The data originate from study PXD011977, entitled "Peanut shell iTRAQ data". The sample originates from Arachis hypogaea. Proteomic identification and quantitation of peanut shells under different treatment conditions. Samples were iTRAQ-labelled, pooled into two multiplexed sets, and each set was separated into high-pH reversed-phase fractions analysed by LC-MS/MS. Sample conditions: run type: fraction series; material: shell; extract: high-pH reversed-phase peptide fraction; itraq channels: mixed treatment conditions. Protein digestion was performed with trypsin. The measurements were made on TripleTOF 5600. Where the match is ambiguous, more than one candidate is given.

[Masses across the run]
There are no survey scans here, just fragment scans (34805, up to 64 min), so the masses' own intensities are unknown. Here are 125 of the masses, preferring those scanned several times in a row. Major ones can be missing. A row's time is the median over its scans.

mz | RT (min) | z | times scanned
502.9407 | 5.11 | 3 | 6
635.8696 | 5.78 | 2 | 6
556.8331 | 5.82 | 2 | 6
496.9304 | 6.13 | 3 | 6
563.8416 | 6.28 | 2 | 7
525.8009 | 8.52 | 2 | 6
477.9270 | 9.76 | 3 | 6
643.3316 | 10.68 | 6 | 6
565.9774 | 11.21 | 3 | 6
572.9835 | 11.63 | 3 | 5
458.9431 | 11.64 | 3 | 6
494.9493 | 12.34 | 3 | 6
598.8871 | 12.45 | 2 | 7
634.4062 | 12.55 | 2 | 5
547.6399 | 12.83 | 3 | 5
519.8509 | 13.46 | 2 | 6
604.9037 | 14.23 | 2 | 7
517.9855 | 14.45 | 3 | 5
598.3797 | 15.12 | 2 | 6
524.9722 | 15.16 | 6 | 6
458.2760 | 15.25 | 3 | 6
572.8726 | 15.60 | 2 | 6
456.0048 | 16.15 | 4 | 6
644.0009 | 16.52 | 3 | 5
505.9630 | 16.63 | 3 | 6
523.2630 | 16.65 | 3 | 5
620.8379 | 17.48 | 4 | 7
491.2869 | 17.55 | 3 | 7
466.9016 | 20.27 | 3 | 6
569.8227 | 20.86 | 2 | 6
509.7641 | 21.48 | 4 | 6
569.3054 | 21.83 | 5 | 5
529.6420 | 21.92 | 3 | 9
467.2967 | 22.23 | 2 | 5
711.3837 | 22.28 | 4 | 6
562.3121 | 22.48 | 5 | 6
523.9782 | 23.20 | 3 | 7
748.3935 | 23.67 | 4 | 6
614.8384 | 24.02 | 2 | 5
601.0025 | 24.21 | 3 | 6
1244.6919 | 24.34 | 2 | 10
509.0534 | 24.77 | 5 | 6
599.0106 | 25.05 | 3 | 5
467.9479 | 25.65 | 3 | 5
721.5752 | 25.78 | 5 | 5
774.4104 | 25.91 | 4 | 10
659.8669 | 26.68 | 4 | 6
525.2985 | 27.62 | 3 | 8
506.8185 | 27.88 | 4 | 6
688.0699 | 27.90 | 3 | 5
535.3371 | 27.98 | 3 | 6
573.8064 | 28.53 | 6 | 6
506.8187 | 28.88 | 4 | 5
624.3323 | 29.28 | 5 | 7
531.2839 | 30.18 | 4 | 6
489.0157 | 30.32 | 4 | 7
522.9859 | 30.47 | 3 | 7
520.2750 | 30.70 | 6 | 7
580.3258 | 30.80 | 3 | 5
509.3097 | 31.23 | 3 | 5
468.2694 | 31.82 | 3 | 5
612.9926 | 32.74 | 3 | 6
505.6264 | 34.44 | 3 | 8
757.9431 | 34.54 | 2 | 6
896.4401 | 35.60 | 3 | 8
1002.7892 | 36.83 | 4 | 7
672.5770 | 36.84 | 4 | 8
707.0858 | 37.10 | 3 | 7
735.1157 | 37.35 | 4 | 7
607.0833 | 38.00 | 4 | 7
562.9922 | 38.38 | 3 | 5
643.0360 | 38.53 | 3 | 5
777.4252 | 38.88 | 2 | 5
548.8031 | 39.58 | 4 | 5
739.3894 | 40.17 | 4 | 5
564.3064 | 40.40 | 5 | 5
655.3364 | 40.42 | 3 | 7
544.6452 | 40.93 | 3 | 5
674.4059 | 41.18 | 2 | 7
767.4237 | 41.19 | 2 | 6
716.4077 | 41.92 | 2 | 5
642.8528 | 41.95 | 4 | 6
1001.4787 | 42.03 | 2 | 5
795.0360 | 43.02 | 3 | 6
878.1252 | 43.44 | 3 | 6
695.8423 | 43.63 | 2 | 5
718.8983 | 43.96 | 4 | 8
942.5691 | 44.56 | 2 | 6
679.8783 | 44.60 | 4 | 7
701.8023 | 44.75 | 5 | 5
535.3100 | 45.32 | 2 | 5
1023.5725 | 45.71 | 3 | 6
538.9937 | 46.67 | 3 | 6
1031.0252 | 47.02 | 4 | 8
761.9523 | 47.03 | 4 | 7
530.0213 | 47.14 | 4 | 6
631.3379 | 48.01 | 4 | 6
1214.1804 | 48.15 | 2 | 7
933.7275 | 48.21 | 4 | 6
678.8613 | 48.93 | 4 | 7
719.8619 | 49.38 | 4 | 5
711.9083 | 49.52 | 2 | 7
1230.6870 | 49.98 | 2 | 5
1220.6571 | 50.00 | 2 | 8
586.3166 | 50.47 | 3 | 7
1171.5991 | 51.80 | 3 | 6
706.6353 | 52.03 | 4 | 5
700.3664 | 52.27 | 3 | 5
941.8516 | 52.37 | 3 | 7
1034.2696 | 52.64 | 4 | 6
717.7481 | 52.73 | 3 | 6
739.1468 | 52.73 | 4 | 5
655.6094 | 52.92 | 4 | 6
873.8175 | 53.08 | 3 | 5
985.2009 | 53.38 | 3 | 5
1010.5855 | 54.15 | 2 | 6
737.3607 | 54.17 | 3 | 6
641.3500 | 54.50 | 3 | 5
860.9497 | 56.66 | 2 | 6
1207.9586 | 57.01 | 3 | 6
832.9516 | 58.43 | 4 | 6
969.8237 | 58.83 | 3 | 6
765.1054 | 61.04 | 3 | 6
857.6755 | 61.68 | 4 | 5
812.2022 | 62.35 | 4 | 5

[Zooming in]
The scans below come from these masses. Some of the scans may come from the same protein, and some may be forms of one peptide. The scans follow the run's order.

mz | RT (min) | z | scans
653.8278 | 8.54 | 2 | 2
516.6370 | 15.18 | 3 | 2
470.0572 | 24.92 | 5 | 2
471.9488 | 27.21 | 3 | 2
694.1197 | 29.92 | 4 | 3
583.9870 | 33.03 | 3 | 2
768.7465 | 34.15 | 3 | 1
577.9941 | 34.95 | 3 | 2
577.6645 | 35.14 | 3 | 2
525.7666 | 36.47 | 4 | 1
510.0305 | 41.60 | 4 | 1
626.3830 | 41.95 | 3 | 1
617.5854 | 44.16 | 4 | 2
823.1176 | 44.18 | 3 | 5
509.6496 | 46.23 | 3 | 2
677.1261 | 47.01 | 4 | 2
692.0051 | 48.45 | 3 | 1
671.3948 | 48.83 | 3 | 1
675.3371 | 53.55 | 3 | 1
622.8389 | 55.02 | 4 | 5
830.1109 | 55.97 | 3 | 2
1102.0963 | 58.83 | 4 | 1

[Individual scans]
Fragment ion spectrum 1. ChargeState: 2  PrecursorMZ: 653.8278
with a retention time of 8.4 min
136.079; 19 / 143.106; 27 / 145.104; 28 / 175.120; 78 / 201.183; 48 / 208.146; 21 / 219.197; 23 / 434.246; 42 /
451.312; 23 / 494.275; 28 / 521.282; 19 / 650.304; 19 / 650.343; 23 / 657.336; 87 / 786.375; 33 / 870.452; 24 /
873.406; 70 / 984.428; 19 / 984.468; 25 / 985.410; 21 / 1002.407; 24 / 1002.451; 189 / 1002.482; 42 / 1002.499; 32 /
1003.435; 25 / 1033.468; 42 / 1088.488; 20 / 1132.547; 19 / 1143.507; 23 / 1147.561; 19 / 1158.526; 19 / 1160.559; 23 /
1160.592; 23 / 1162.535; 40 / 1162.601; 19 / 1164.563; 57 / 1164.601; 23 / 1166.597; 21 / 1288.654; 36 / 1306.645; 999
Marked peaks: y1 175.12 | y4 494.28 | b2 521.28 | b3 650.34 | y5 657.34 | y6 786.38 | y7 873.41 | b6 1033.47 | b7 1132.55
Proposed peptide: [+304.2054]-ESEYGYVR
Confidence: very high

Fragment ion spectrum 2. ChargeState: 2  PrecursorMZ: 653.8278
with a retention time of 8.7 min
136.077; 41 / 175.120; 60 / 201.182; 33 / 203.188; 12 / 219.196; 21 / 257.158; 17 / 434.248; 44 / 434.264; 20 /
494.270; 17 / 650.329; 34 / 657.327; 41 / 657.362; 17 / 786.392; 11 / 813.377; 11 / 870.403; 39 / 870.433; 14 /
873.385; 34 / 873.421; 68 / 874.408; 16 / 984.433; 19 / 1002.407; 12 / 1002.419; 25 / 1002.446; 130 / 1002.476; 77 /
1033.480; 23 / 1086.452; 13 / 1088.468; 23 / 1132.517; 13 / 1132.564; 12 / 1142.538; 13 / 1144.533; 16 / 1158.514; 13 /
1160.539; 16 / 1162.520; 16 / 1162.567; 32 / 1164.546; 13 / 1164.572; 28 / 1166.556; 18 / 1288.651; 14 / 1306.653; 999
Same precursor as scan 1 and at about the same time. Recurring here: scan 1's b3, b6, b7, y1, y4, y5, y6 and y7.
Marked peaks: imm Y 136.08 | y1 175.12 | y2-17 257.16 | b1 434.25 | y4 494.27 | b3 650.33 | y5 657.33 | y6 786.39 | b5 870.40 | y7 873.42 | b6 1033.48 | b7 1132.56 | precursor 1306.65
Proposed peptide: [+304.2054]-ESEYGYVR
Confidence: very high

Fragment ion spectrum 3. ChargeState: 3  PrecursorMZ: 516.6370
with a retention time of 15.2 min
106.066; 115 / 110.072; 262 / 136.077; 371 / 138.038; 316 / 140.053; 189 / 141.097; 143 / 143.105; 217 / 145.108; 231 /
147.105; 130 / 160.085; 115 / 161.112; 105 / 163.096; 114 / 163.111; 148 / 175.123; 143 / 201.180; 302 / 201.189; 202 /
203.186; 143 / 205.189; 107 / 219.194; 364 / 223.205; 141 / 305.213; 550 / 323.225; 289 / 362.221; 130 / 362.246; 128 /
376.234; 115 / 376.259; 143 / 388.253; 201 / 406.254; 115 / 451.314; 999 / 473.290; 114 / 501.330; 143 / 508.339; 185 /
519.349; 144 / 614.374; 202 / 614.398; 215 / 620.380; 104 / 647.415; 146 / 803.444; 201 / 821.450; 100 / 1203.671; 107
Marked peaks: imm Y 136.08 | b1 406.25 | y1 451.31 | b2-18 501.33 | b2 519.35 | y2 614.37 | b4 647.42 | b6-18 803.44 | b6 821.45
Proposed peptide: [+304.2054]-TIAGSSLYK[+304.2054]
Confidence: moderate

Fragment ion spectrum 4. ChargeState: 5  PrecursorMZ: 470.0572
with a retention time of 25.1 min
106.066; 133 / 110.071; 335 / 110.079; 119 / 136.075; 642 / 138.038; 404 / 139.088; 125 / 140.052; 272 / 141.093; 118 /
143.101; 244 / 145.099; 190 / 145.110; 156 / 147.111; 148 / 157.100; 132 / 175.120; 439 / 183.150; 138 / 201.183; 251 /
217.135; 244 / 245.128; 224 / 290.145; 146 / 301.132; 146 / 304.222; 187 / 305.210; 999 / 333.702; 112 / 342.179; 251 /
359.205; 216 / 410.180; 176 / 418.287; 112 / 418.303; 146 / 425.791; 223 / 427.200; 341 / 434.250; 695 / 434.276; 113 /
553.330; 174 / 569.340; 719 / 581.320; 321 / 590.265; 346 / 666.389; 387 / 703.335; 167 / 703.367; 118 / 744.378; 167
Marked peaks: no assignments
Proposed peptide: no peptide assigned

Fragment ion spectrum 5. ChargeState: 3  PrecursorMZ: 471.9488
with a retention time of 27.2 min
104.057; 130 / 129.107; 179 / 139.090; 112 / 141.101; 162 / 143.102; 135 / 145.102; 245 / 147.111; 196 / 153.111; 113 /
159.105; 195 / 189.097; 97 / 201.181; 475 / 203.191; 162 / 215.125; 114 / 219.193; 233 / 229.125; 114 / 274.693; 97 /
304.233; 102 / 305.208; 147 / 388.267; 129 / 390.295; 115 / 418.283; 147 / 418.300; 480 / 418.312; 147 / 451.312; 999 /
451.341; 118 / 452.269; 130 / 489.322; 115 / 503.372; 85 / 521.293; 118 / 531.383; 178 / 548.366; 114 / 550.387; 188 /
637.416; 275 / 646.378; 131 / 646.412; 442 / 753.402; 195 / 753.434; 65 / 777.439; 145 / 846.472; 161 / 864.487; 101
Marked peaks: a1 390.30 | b1 418.30 | y1 451.31 | b2 531.38 | y2 550.39 | y3 637.42 | b3 646.41 | b4 777.44 | b5-18 846.47 | b5 864.49
Proposed peptide: [+304.2054]-LIDMSVK[+304.2054]
Confidence: high

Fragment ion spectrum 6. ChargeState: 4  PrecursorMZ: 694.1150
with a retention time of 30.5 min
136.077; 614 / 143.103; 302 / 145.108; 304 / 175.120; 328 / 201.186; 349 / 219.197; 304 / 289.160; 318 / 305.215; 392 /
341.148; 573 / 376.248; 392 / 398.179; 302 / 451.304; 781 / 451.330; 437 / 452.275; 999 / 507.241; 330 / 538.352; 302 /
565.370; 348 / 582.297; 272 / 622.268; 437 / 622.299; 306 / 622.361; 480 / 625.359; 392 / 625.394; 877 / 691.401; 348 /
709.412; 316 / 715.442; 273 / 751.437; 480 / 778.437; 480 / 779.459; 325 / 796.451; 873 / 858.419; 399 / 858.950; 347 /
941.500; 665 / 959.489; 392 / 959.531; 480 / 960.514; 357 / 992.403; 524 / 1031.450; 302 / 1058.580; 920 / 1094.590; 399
Marked peaks: imm Y 136.08 | intact tag 305.22 | PQD internal 341.15 | b1 452.28 | y2 538.35 | b2 565.37 | y3 625.39 | b4-18 691.40 | b4 709.41 | b5-18 778.44 | b5 796.45 | b6-18 941.50 | b6 959.53 | b7 1058.58 | y8 1094.59
Proposed peptide: [+304.2054]-FLGSSYVPPSPQDPDTGVSSK[+304.2054]
Confidence: high

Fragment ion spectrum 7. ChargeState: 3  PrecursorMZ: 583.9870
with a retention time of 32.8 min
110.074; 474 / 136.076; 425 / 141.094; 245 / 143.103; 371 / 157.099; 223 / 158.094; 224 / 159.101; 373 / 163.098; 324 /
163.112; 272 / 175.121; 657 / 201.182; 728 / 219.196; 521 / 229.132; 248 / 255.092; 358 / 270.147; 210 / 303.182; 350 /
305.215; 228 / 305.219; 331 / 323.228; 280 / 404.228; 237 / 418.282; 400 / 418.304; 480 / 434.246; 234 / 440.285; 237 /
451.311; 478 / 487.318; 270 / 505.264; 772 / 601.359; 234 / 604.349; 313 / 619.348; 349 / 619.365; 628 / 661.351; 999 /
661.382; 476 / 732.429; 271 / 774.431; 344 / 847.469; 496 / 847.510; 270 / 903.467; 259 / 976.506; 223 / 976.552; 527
Marked peaks: y1-17 158.09 | y1 175.12 | y2-17 229.13 | y3 303.18 | intact tag 305.22 | y4 404.23 | b1 418.30 | b2-18 487.32 | y5 505.26 | b3-18 601.36 | y6 604.35 | b3 619.37 | y7 661.35 | b5 847.47
Proposed peptide: [+304.2054]-LSNLDELGVTTGAR
Confidence: very high

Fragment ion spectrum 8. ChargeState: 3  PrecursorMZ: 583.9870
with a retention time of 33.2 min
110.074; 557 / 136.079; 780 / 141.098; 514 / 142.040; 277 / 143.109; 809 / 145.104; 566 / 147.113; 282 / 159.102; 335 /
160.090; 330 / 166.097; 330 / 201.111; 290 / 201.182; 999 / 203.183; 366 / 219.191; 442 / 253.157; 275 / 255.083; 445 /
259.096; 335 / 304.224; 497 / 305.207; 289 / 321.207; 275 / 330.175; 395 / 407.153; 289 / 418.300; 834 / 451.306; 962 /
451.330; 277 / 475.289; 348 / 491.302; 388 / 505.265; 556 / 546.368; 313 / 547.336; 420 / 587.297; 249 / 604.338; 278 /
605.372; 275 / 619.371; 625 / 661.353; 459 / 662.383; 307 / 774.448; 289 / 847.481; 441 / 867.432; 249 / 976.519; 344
Same precursor as scan 7 and at about the same time. The peaks in common include scan 7's b1, b3, b5, y5, y6 and y7.
Marked peaks: b1 418.30 | y5 505.27 | y6 604.34 | b3 619.37 | y7 661.35 | y8 774.45 | b5 847.48 | b6 976.52
Proposed peptide: [+304.2054]-LSNLDELGVTTGAR
Confidence: very high

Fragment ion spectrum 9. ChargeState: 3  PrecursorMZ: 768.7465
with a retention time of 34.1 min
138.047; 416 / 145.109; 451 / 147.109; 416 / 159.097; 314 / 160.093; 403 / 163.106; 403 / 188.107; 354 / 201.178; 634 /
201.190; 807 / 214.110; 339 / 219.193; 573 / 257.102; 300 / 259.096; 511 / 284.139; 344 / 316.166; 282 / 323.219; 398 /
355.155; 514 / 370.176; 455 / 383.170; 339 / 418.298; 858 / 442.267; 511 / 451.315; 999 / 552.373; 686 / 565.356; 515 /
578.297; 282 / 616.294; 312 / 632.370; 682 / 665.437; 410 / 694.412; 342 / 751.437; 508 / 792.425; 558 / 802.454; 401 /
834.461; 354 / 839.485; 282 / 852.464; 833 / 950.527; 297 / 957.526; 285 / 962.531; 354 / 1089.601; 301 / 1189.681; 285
Marked peaks: b1 418.30 | y1 451.32 | y2 552.37 | b2 565.36 | y3 665.44 | b3 694.41 | b4 751.44 | b5-18 834.46 | b5 852.46 | y6-17 950.53
Proposed peptide: [+304.2054]-LFEGTPEQMQSSLTK[+304.2054]
Confidence: very high

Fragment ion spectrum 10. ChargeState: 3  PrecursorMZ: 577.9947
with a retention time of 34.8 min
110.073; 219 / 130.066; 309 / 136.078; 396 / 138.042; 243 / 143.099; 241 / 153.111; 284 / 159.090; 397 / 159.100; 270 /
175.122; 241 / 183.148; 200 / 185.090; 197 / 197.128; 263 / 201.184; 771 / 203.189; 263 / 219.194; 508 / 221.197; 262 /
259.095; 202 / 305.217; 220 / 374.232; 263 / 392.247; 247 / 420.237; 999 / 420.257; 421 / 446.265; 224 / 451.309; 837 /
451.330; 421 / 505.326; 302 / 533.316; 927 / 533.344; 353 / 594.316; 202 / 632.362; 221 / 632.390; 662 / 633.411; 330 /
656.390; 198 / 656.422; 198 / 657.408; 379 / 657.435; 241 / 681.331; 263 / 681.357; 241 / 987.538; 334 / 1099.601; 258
Marked peaks: no assignments
Proposed peptide: unassigned

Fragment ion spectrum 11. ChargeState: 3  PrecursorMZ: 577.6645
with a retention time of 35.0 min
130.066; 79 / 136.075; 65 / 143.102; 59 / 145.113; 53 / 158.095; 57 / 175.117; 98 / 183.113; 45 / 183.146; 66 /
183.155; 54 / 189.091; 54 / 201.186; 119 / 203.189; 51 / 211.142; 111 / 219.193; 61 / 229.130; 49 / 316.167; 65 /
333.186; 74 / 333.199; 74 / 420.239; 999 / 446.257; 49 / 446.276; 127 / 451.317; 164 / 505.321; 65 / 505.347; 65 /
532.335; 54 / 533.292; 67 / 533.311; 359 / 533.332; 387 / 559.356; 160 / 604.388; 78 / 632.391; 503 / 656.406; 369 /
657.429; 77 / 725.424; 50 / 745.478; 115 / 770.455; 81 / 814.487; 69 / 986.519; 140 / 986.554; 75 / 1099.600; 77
Marked peaks: y1-17 158.10 | y1 175.12 | PL internal 211.14 | y2-17 229.13 | y3-17 316.17 | y3 333.19 | b1 420.24 | y4 446.28 | a2 505.32 | b2 533.33 | y5 559.36 | a3 604.39 | b3 632.39 | y6 656.41 | b4 745.48 | y7 770.46 | b5-18 814.49 | y9 986.52 | y10 1099.60
Proposed peptide: [+304.2054]-DIVISENPLISAR
Confidence: very high

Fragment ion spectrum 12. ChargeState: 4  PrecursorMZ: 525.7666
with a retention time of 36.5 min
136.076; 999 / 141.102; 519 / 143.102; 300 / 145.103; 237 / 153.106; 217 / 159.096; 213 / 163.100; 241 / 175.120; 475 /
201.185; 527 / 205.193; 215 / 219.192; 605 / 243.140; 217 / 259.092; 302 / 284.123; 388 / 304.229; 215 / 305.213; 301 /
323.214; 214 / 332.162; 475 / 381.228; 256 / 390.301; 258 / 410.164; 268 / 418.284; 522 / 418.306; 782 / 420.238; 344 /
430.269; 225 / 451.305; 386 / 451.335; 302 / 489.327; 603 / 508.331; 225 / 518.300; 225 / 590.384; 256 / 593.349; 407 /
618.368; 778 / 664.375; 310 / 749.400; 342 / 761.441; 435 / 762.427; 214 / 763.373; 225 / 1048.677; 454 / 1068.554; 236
Marked peaks: imm Y 136.08 | y1 175.12 | PAD internal 284.12 | intact tag 305.21 | YPA internal 332.16 | a1 390.30 | y4 430.27 | b2 489.33 | a3 590.38 | y5 593.35 | b3 618.37 | y6 664.38 | y7 761.44 | y10 1068.55
Proposed peptide: [+304.2054]-LAEMPADSGYPAYLAAR
Confidence: very high

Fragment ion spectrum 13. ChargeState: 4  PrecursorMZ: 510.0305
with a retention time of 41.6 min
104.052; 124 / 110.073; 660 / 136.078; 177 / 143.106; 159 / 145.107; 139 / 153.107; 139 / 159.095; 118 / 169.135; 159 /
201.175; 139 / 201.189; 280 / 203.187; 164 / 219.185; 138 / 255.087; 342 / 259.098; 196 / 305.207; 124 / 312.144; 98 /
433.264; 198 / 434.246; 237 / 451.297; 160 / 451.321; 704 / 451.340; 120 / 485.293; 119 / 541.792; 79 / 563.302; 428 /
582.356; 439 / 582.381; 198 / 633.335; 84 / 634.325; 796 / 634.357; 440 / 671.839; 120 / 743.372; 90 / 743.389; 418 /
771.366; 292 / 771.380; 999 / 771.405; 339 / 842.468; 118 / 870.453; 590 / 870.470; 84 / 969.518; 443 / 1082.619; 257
Marked peaks: imm M 104.05 | imm H 110.07 | y1 451.32 | b2 563.30 | y2 582.36 | b3 634.33 | b4 771.41 | a5 842.47 | b5 870.47 | b6 969.52 | b7 1082.62
Proposed peptide: [+304.2054]-EEAHVVLMELMK[+304.2054]
Confidence: high

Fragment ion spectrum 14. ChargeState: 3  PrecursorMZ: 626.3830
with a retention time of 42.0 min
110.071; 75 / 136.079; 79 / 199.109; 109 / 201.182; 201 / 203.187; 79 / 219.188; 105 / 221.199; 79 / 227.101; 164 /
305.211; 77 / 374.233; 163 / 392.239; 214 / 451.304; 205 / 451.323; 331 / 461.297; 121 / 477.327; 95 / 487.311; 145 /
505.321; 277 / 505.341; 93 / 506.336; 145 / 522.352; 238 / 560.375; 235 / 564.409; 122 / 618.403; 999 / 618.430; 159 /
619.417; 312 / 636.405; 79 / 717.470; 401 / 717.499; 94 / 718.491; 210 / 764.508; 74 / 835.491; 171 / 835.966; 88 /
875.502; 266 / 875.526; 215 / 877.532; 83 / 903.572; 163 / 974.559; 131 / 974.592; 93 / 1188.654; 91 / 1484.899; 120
Marked peaks: y1 451.32 | b2 461.30 | b3 560.38 | y2 564.41 | b6 875.50 | y5 903.57 | b7 974.59
Proposed peptide: [+304.2054]-GVVLSDVPEILK[+304.2054]
Confidence: very high

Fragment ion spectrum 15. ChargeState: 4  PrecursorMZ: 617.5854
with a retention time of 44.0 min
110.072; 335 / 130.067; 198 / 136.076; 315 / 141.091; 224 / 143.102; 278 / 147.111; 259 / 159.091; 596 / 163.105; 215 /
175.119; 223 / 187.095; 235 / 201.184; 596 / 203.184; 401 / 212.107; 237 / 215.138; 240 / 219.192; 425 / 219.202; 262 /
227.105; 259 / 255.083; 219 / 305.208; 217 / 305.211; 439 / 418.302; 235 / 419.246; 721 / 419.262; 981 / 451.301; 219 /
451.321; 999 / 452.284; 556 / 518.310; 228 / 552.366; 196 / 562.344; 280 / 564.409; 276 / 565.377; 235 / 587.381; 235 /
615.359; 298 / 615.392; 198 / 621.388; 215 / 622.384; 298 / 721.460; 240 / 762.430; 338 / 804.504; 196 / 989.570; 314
Marked peaks: imm W 159.09 | intact tag 305.21 | b1 419.26 | y1 451.32 | y2-17 562.34 | a3 587.38 | b6 989.57
Proposed peptide: [+304.2054]-NPVFLNWEVNEELQK[+304.2054]
Confidence: low

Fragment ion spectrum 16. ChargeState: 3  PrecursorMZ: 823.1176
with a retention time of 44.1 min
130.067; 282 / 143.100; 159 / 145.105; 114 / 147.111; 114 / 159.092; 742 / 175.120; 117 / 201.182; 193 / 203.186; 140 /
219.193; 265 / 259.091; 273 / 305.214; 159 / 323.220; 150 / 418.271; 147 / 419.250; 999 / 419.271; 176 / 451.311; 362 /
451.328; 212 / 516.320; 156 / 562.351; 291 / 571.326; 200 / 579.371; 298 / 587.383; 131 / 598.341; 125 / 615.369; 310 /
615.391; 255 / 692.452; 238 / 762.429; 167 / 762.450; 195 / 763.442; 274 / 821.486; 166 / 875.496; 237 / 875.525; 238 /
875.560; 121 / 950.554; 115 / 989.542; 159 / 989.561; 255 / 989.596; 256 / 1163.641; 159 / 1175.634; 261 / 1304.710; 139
Marked peaks: imm W 159.09 | EE internal 259.09 | b1 419.25 | y1 451.31 | y2-17 562.35 | y2 579.37 | a3 587.38 | b3-17 598.34 | b3 615.37 | y3 692.45 | b4 762.43 | y4 821.49 | b5 875.53 | b6 989.56 | y7 1163.64 | b7 1175.63
Proposed peptide: [+304.2054]-NPVFLNWEVNEELQK[+304.2054]
Confidence: very high

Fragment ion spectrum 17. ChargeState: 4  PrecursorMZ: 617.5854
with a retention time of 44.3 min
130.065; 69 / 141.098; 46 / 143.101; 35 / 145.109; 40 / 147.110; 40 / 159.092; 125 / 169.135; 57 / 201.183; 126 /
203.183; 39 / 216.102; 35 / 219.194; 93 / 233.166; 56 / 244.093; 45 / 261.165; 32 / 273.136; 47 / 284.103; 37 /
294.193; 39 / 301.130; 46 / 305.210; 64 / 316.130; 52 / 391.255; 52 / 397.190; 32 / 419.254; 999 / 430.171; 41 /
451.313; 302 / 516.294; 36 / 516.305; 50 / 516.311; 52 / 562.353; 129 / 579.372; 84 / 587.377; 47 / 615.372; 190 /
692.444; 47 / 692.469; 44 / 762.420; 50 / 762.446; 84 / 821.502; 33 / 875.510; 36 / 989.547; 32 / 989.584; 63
The same neutral mass as scan 16, at another charge and at about the same time. Shared peaks include scan 16's b1, b3, b4, b6, y1, y2 and y4.
Marked peaks: imm W 159.09 | NE internal 244.09 | NW-28 internal 273.14 | NW internal 301.13 | intact tag 305.21 | WE internal 316.13 | a1 391.26 | b1 419.25 | NWE internal 430.17 | y1 451.31 | b2 516.31 | y2-17 562.35 | y2 579.37 | a3 587.38 | b3 615.37 | y3 692.47 | b4 762.45 | y4 821.50 | b6 989.58
Proposed peptide: [+304.2054]-NPVFLNWEVNEELQK[+304.2054]
Confidence: very high

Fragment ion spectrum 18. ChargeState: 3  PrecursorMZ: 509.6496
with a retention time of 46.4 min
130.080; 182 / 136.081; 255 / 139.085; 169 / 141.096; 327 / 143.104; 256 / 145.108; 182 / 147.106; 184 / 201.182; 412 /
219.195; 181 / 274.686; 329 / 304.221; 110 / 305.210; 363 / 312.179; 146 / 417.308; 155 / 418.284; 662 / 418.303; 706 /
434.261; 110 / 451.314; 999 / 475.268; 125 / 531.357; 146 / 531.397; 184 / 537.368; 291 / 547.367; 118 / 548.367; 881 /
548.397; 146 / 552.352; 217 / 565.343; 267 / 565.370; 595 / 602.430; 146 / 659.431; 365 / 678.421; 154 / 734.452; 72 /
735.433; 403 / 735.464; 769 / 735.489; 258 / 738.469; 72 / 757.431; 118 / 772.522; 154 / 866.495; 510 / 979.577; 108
Marked peaks: y2^2+ 274.69 | intact tag 305.21 | b1 418.30 | y1 451.31 | a2 537.37 | y2 548.37 | b2 565.37 | b4 735.46 | b5 866.50 | b6 979.58
Proposed peptide: [+304.2054]-LFIGMLPK[+304.2054]
Confidence: very high

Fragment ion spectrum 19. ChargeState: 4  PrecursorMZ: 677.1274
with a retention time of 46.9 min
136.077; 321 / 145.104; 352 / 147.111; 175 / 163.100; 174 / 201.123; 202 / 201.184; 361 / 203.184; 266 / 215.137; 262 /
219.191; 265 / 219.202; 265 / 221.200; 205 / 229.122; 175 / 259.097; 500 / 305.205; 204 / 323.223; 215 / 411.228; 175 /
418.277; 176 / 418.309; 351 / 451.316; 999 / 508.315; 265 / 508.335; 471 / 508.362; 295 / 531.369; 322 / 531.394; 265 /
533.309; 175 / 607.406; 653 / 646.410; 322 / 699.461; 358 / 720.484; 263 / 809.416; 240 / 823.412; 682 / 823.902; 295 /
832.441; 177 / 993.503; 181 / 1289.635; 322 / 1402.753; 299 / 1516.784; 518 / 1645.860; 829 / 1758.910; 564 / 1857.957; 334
Marked peaks: y1 451.32 | y2 508.34 | y3 607.41 | b3 646.41 | y4 720.48 | b11^2+ 823.41 | b9 1402.75 | b10 1516.78 | b11 1645.86 | b12 1758.91 | b13 1857.96
Proposed peptide: [+304.2054]-EVLQREDDLNEIVQLVGK[+304.2054]
Confidence: very high

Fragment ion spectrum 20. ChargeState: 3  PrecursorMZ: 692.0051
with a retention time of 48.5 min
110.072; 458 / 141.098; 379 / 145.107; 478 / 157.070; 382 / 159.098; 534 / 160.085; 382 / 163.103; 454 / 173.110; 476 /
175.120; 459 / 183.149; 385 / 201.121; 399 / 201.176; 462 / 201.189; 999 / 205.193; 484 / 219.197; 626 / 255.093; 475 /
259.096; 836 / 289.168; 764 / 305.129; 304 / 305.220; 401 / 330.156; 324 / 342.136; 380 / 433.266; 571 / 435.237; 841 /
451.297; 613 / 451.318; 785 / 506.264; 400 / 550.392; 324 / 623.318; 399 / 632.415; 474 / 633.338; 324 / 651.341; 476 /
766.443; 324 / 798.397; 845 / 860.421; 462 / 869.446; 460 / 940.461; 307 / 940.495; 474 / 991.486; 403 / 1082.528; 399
Marked peaks: y1 175.12 | y2 289.17 | b2 433.27 | b4-18 633.34 | b4 651.34 | b5 798.40 | y9 860.42 | b6 869.45 | b7 940.50
Proposed peptide: [+304.2054]-GAMSFAAAAMAGLGSAN[+0.9840]NR at M+1
Confidence: low
Also possible: [+304.2054]-GAMSFAAAAMAGLGSANN[+0.9840]R at M+1, very low

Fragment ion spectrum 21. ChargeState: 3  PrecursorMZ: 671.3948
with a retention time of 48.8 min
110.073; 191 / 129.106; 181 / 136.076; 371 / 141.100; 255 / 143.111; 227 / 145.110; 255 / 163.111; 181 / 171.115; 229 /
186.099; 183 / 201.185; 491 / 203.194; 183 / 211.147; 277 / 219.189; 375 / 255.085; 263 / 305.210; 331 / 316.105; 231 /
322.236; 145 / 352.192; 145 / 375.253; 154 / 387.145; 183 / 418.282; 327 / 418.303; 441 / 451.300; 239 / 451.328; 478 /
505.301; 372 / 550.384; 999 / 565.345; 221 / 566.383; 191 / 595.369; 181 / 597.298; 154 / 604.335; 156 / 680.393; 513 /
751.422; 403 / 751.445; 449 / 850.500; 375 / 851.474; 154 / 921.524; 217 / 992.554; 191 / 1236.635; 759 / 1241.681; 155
Marked peaks: intact tag 305.21 | b1 418.30 | y2 550.38 | b3 680.39 | b4 751.42 | b5 850.50 | b6 921.52 | b7 992.55 | b9 1236.64
Proposed peptide: [+304.2054]-LFN[+0.9840]AVAAEDLIVK[+304.2054]
Confidence: very high

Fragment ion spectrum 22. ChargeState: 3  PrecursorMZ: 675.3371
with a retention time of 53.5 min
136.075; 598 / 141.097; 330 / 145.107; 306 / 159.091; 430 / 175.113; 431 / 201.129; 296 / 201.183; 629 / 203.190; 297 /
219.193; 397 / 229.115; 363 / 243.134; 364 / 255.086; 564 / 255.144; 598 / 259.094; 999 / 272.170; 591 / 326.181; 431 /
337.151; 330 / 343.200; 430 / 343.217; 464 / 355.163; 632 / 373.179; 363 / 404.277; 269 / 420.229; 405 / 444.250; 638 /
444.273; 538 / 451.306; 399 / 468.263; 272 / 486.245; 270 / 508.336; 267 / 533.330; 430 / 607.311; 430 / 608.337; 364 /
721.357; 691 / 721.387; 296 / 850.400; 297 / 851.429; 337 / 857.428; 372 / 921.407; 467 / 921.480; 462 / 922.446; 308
Marked peaks: imm Y 136.08 | b2 229.12 | y2-17 255.14 | y2 272.17 | y3-17 326.18 | y3 343.20 | b4-18 355.16 | b4 373.18 | y4 444.25 | b5 486.25 | y5 607.31 | y6 721.36 | y7 850.40 | b8 857.43
Proposed peptide: LDGSILEEFVAENYTAPR
Confidence: high

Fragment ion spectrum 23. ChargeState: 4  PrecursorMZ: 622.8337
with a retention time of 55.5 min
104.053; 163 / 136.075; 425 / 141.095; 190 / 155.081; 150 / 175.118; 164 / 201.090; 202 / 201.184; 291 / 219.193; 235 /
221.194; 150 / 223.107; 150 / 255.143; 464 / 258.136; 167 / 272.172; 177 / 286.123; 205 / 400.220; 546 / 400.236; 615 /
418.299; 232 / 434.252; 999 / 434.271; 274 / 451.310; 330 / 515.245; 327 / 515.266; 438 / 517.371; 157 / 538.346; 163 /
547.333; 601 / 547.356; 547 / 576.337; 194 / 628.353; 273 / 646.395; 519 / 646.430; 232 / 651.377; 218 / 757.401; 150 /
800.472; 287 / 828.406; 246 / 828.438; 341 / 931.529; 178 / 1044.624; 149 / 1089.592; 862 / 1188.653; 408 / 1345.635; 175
Marked peaks: imm M 104.05 | PG internal 155.08 | y1 175.12 | y2-17 255.14 | y5^2+ 258.14 | y2 272.17 | PGM internal 286.12 | y4 400.24 | b1 434.25 | y5 515.27 | b2 547.33 | y6 628.35 | b5 800.47 | y8 828.41 | b6 931.53 | b7 1044.62 | y13 1345.64
Proposed peptide: [+304.2054]-EIVPGMIVTGMEVAEIDGAPR
Confidence: very high

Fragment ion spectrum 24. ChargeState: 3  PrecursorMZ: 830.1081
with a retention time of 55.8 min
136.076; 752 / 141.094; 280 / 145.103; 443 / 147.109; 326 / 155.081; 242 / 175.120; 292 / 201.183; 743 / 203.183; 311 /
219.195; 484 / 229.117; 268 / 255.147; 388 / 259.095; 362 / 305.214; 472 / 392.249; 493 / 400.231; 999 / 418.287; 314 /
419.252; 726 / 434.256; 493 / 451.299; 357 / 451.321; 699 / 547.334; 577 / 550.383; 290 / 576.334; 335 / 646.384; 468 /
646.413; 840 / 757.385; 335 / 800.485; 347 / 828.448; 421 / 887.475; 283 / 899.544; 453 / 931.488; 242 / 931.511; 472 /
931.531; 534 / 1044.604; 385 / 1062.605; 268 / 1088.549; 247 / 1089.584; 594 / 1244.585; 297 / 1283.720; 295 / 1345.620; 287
The same neutral mass as scan 23, at another charge and at about the same time. Recurring here: scan 23's b1, b2, b5, b6, b7, y1, y4 and y13.
Marked peaks: y1 175.12 | y2-17 255.15 | intact tag 305.21 | y4 400.23 | b1 434.26 | b2 547.33 | b3 646.41 | y7 757.39 | b5 800.49 | b6 931.53 | b7 1044.60 | y12 1244.59 | b10-18 1283.72 | y13 1345.62
Proposed peptide: [+304.2054]-EIVPGMIVTGMEVAEIDGAPR
Confidence: very high

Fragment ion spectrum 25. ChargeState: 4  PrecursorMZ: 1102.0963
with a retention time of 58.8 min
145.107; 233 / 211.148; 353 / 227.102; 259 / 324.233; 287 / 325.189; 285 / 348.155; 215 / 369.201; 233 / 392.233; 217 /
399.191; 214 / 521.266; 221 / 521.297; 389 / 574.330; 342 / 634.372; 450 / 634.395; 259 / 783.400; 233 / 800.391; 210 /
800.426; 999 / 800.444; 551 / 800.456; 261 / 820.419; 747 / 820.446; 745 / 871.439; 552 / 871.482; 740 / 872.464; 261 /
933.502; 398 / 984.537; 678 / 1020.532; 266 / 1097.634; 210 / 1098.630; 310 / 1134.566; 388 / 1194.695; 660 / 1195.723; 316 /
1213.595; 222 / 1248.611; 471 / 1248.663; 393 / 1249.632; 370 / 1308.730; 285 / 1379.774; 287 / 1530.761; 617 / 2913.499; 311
Marked peaks: PE internal 227.10 | NPL internal 325.19 | APET internal 399.19 | b2 521.30 | y5 574.33 | b3 634.37 | y7-17 783.40 | y7 800.43 | b5 820.45 | b6 933.50 | y9 984.54 | b7 1020.53 | y10 1097.63 | y11 1194.70 | y12 1308.73 | y13 1379.77 | b12 1530.76 | b26 2913.50
Proposed peptide: [+304.2054]-SELGELSNNPQGLLLEAIHSAGYSGALANPLLAPETALNR
Confidence: high

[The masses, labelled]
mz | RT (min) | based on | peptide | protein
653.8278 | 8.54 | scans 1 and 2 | [+304.2054]-ESEYGYVR | V-type proton ATPase catalytic subunit A (A0A445DLJ6)
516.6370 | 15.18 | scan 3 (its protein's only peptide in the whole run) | [+304.2054]-TIAGSSLYK[+304.2054] (uncertain) | Subtilisin-like protease SBT1.3 (A0A444XX17), if the peptide is right (rests on one peptide)
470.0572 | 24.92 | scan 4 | not assigned | -
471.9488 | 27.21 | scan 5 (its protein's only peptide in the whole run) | [+304.2054]-LIDMSVK[+304.2054] | ATP synthase delta chain (A0A445EQV2) (rests on one peptide)
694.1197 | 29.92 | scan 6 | [+304.2054]-FLGSSYVPPSPQDPDTGVSSK[+304.2054] | 2-hydroxyisoflavanone dehydratase (A0A6B9VE38)
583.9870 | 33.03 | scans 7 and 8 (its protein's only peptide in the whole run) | [+304.2054]-LSNLDELGVTTGAR | HECT-type E3 ubiquitin transferase (A0A445E3E8) (rests on one peptide)
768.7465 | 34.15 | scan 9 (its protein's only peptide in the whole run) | [+304.2054]-LFEGTPEQMQSSLTK[+304.2054] | hydroxyacylglutathione hydrolase (A0A444Y8H8) (rests on one peptide)
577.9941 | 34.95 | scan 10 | not assigned | -
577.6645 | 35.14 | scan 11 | [+304.2054]-DIVISENPLISAR | 2-hydroxyisoflavanone dehydratase (A0A6B9VE38)
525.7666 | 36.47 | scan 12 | [+304.2054]-LAEMPADSGYPAYLAAR | V-type proton ATPase catalytic subunit A (A0A445DLJ6)
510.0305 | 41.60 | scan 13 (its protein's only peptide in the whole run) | [+304.2054]-EEAHVVLMELMK[+304.2054] | DUF7963 domain-containing protein (A0A444YY68) (rests on one peptide)
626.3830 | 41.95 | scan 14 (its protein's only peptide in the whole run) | [+304.2054]-GVVLSDVPEILK[+304.2054] | Ferredoxin--nitrite reductase, chloroplastic (A0A445B721) (rests on one peptide)
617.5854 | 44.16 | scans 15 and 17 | [+304.2054]-NPVFLNWEVNEELQK[+304.2054] | Complex III subunit II (A0A444XCR7)
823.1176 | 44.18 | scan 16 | [+304.2054]-NPVFLNWEVNEELQK[+304.2054] | Complex III subunit II (A0A444XCR7)
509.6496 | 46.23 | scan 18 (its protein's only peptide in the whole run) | [+304.2054]-LFIGMLPK[+304.2054] | RRM domain-containing protein (A0A445CM77) (rests on one peptide)
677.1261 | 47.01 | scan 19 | [+304.2054]-EVLQREDDLNEIVQLVGK[+304.2054] | V-type proton ATPase catalytic subunit A (A0A445DLJ6)
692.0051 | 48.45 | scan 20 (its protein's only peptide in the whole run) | [+304.2054]-GAMSFAAAAMAGLGSAN[+0.9840]NR at M+1 (uncertain) | HECT-type E3 ubiquitin transferase (A0A445E3E8), if the peptide is right (rests on one peptide)
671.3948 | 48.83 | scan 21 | [+304.2054]-LFN[+0.9840]AVAAEDLIVK[+304.2054] | THI1
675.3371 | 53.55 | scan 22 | LDGSILEEFVAENYTAPR | Complex III subunit II (A0A444XCR7)
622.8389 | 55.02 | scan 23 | [+304.2054]-EIVPGMIVTGMEVAEIDGAPR | THI1
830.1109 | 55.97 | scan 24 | [+304.2054]-EIVPGMIVTGMEVAEIDGAPR | THI1
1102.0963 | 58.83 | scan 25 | [+304.2054]-SELGELSNNPQGLLLEAIHSAGYSGALANPLLAPETALNR | Complex III subunit II (A0A444XCR7)

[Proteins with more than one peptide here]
- Scans 1, 2, 12 and 19: 3 peptides of V-type proton ATPase catalytic subunit A (Ahy_A04g021649, A0A445DLJ6). These scans cover residues 102-109, 452-468 and 568-585 of its 707 residues.
- Scans 6 and 11: 2 peptides of 2-hydroxyisoflavanone dehydratase (DS421_19g674220, A0A6B9VE38). These scans cover residues 29-62 of its 315 residues.
- Scans 16, 17, 22 and 25: 3 peptides of Complex III subunit II (Ahy_B09g095018, A0A444XCR7). These scans cover residues 182-196 and 199-256 of its 506 residues. Scan 15 may belong here too.
- Scans 21, 23 and 24: 2 peptides of Thiamine thiazole synthase, chloroplastic (THI1, A0A445A495). These scans cover residues 187-199 and 281-301 of its 354 residues.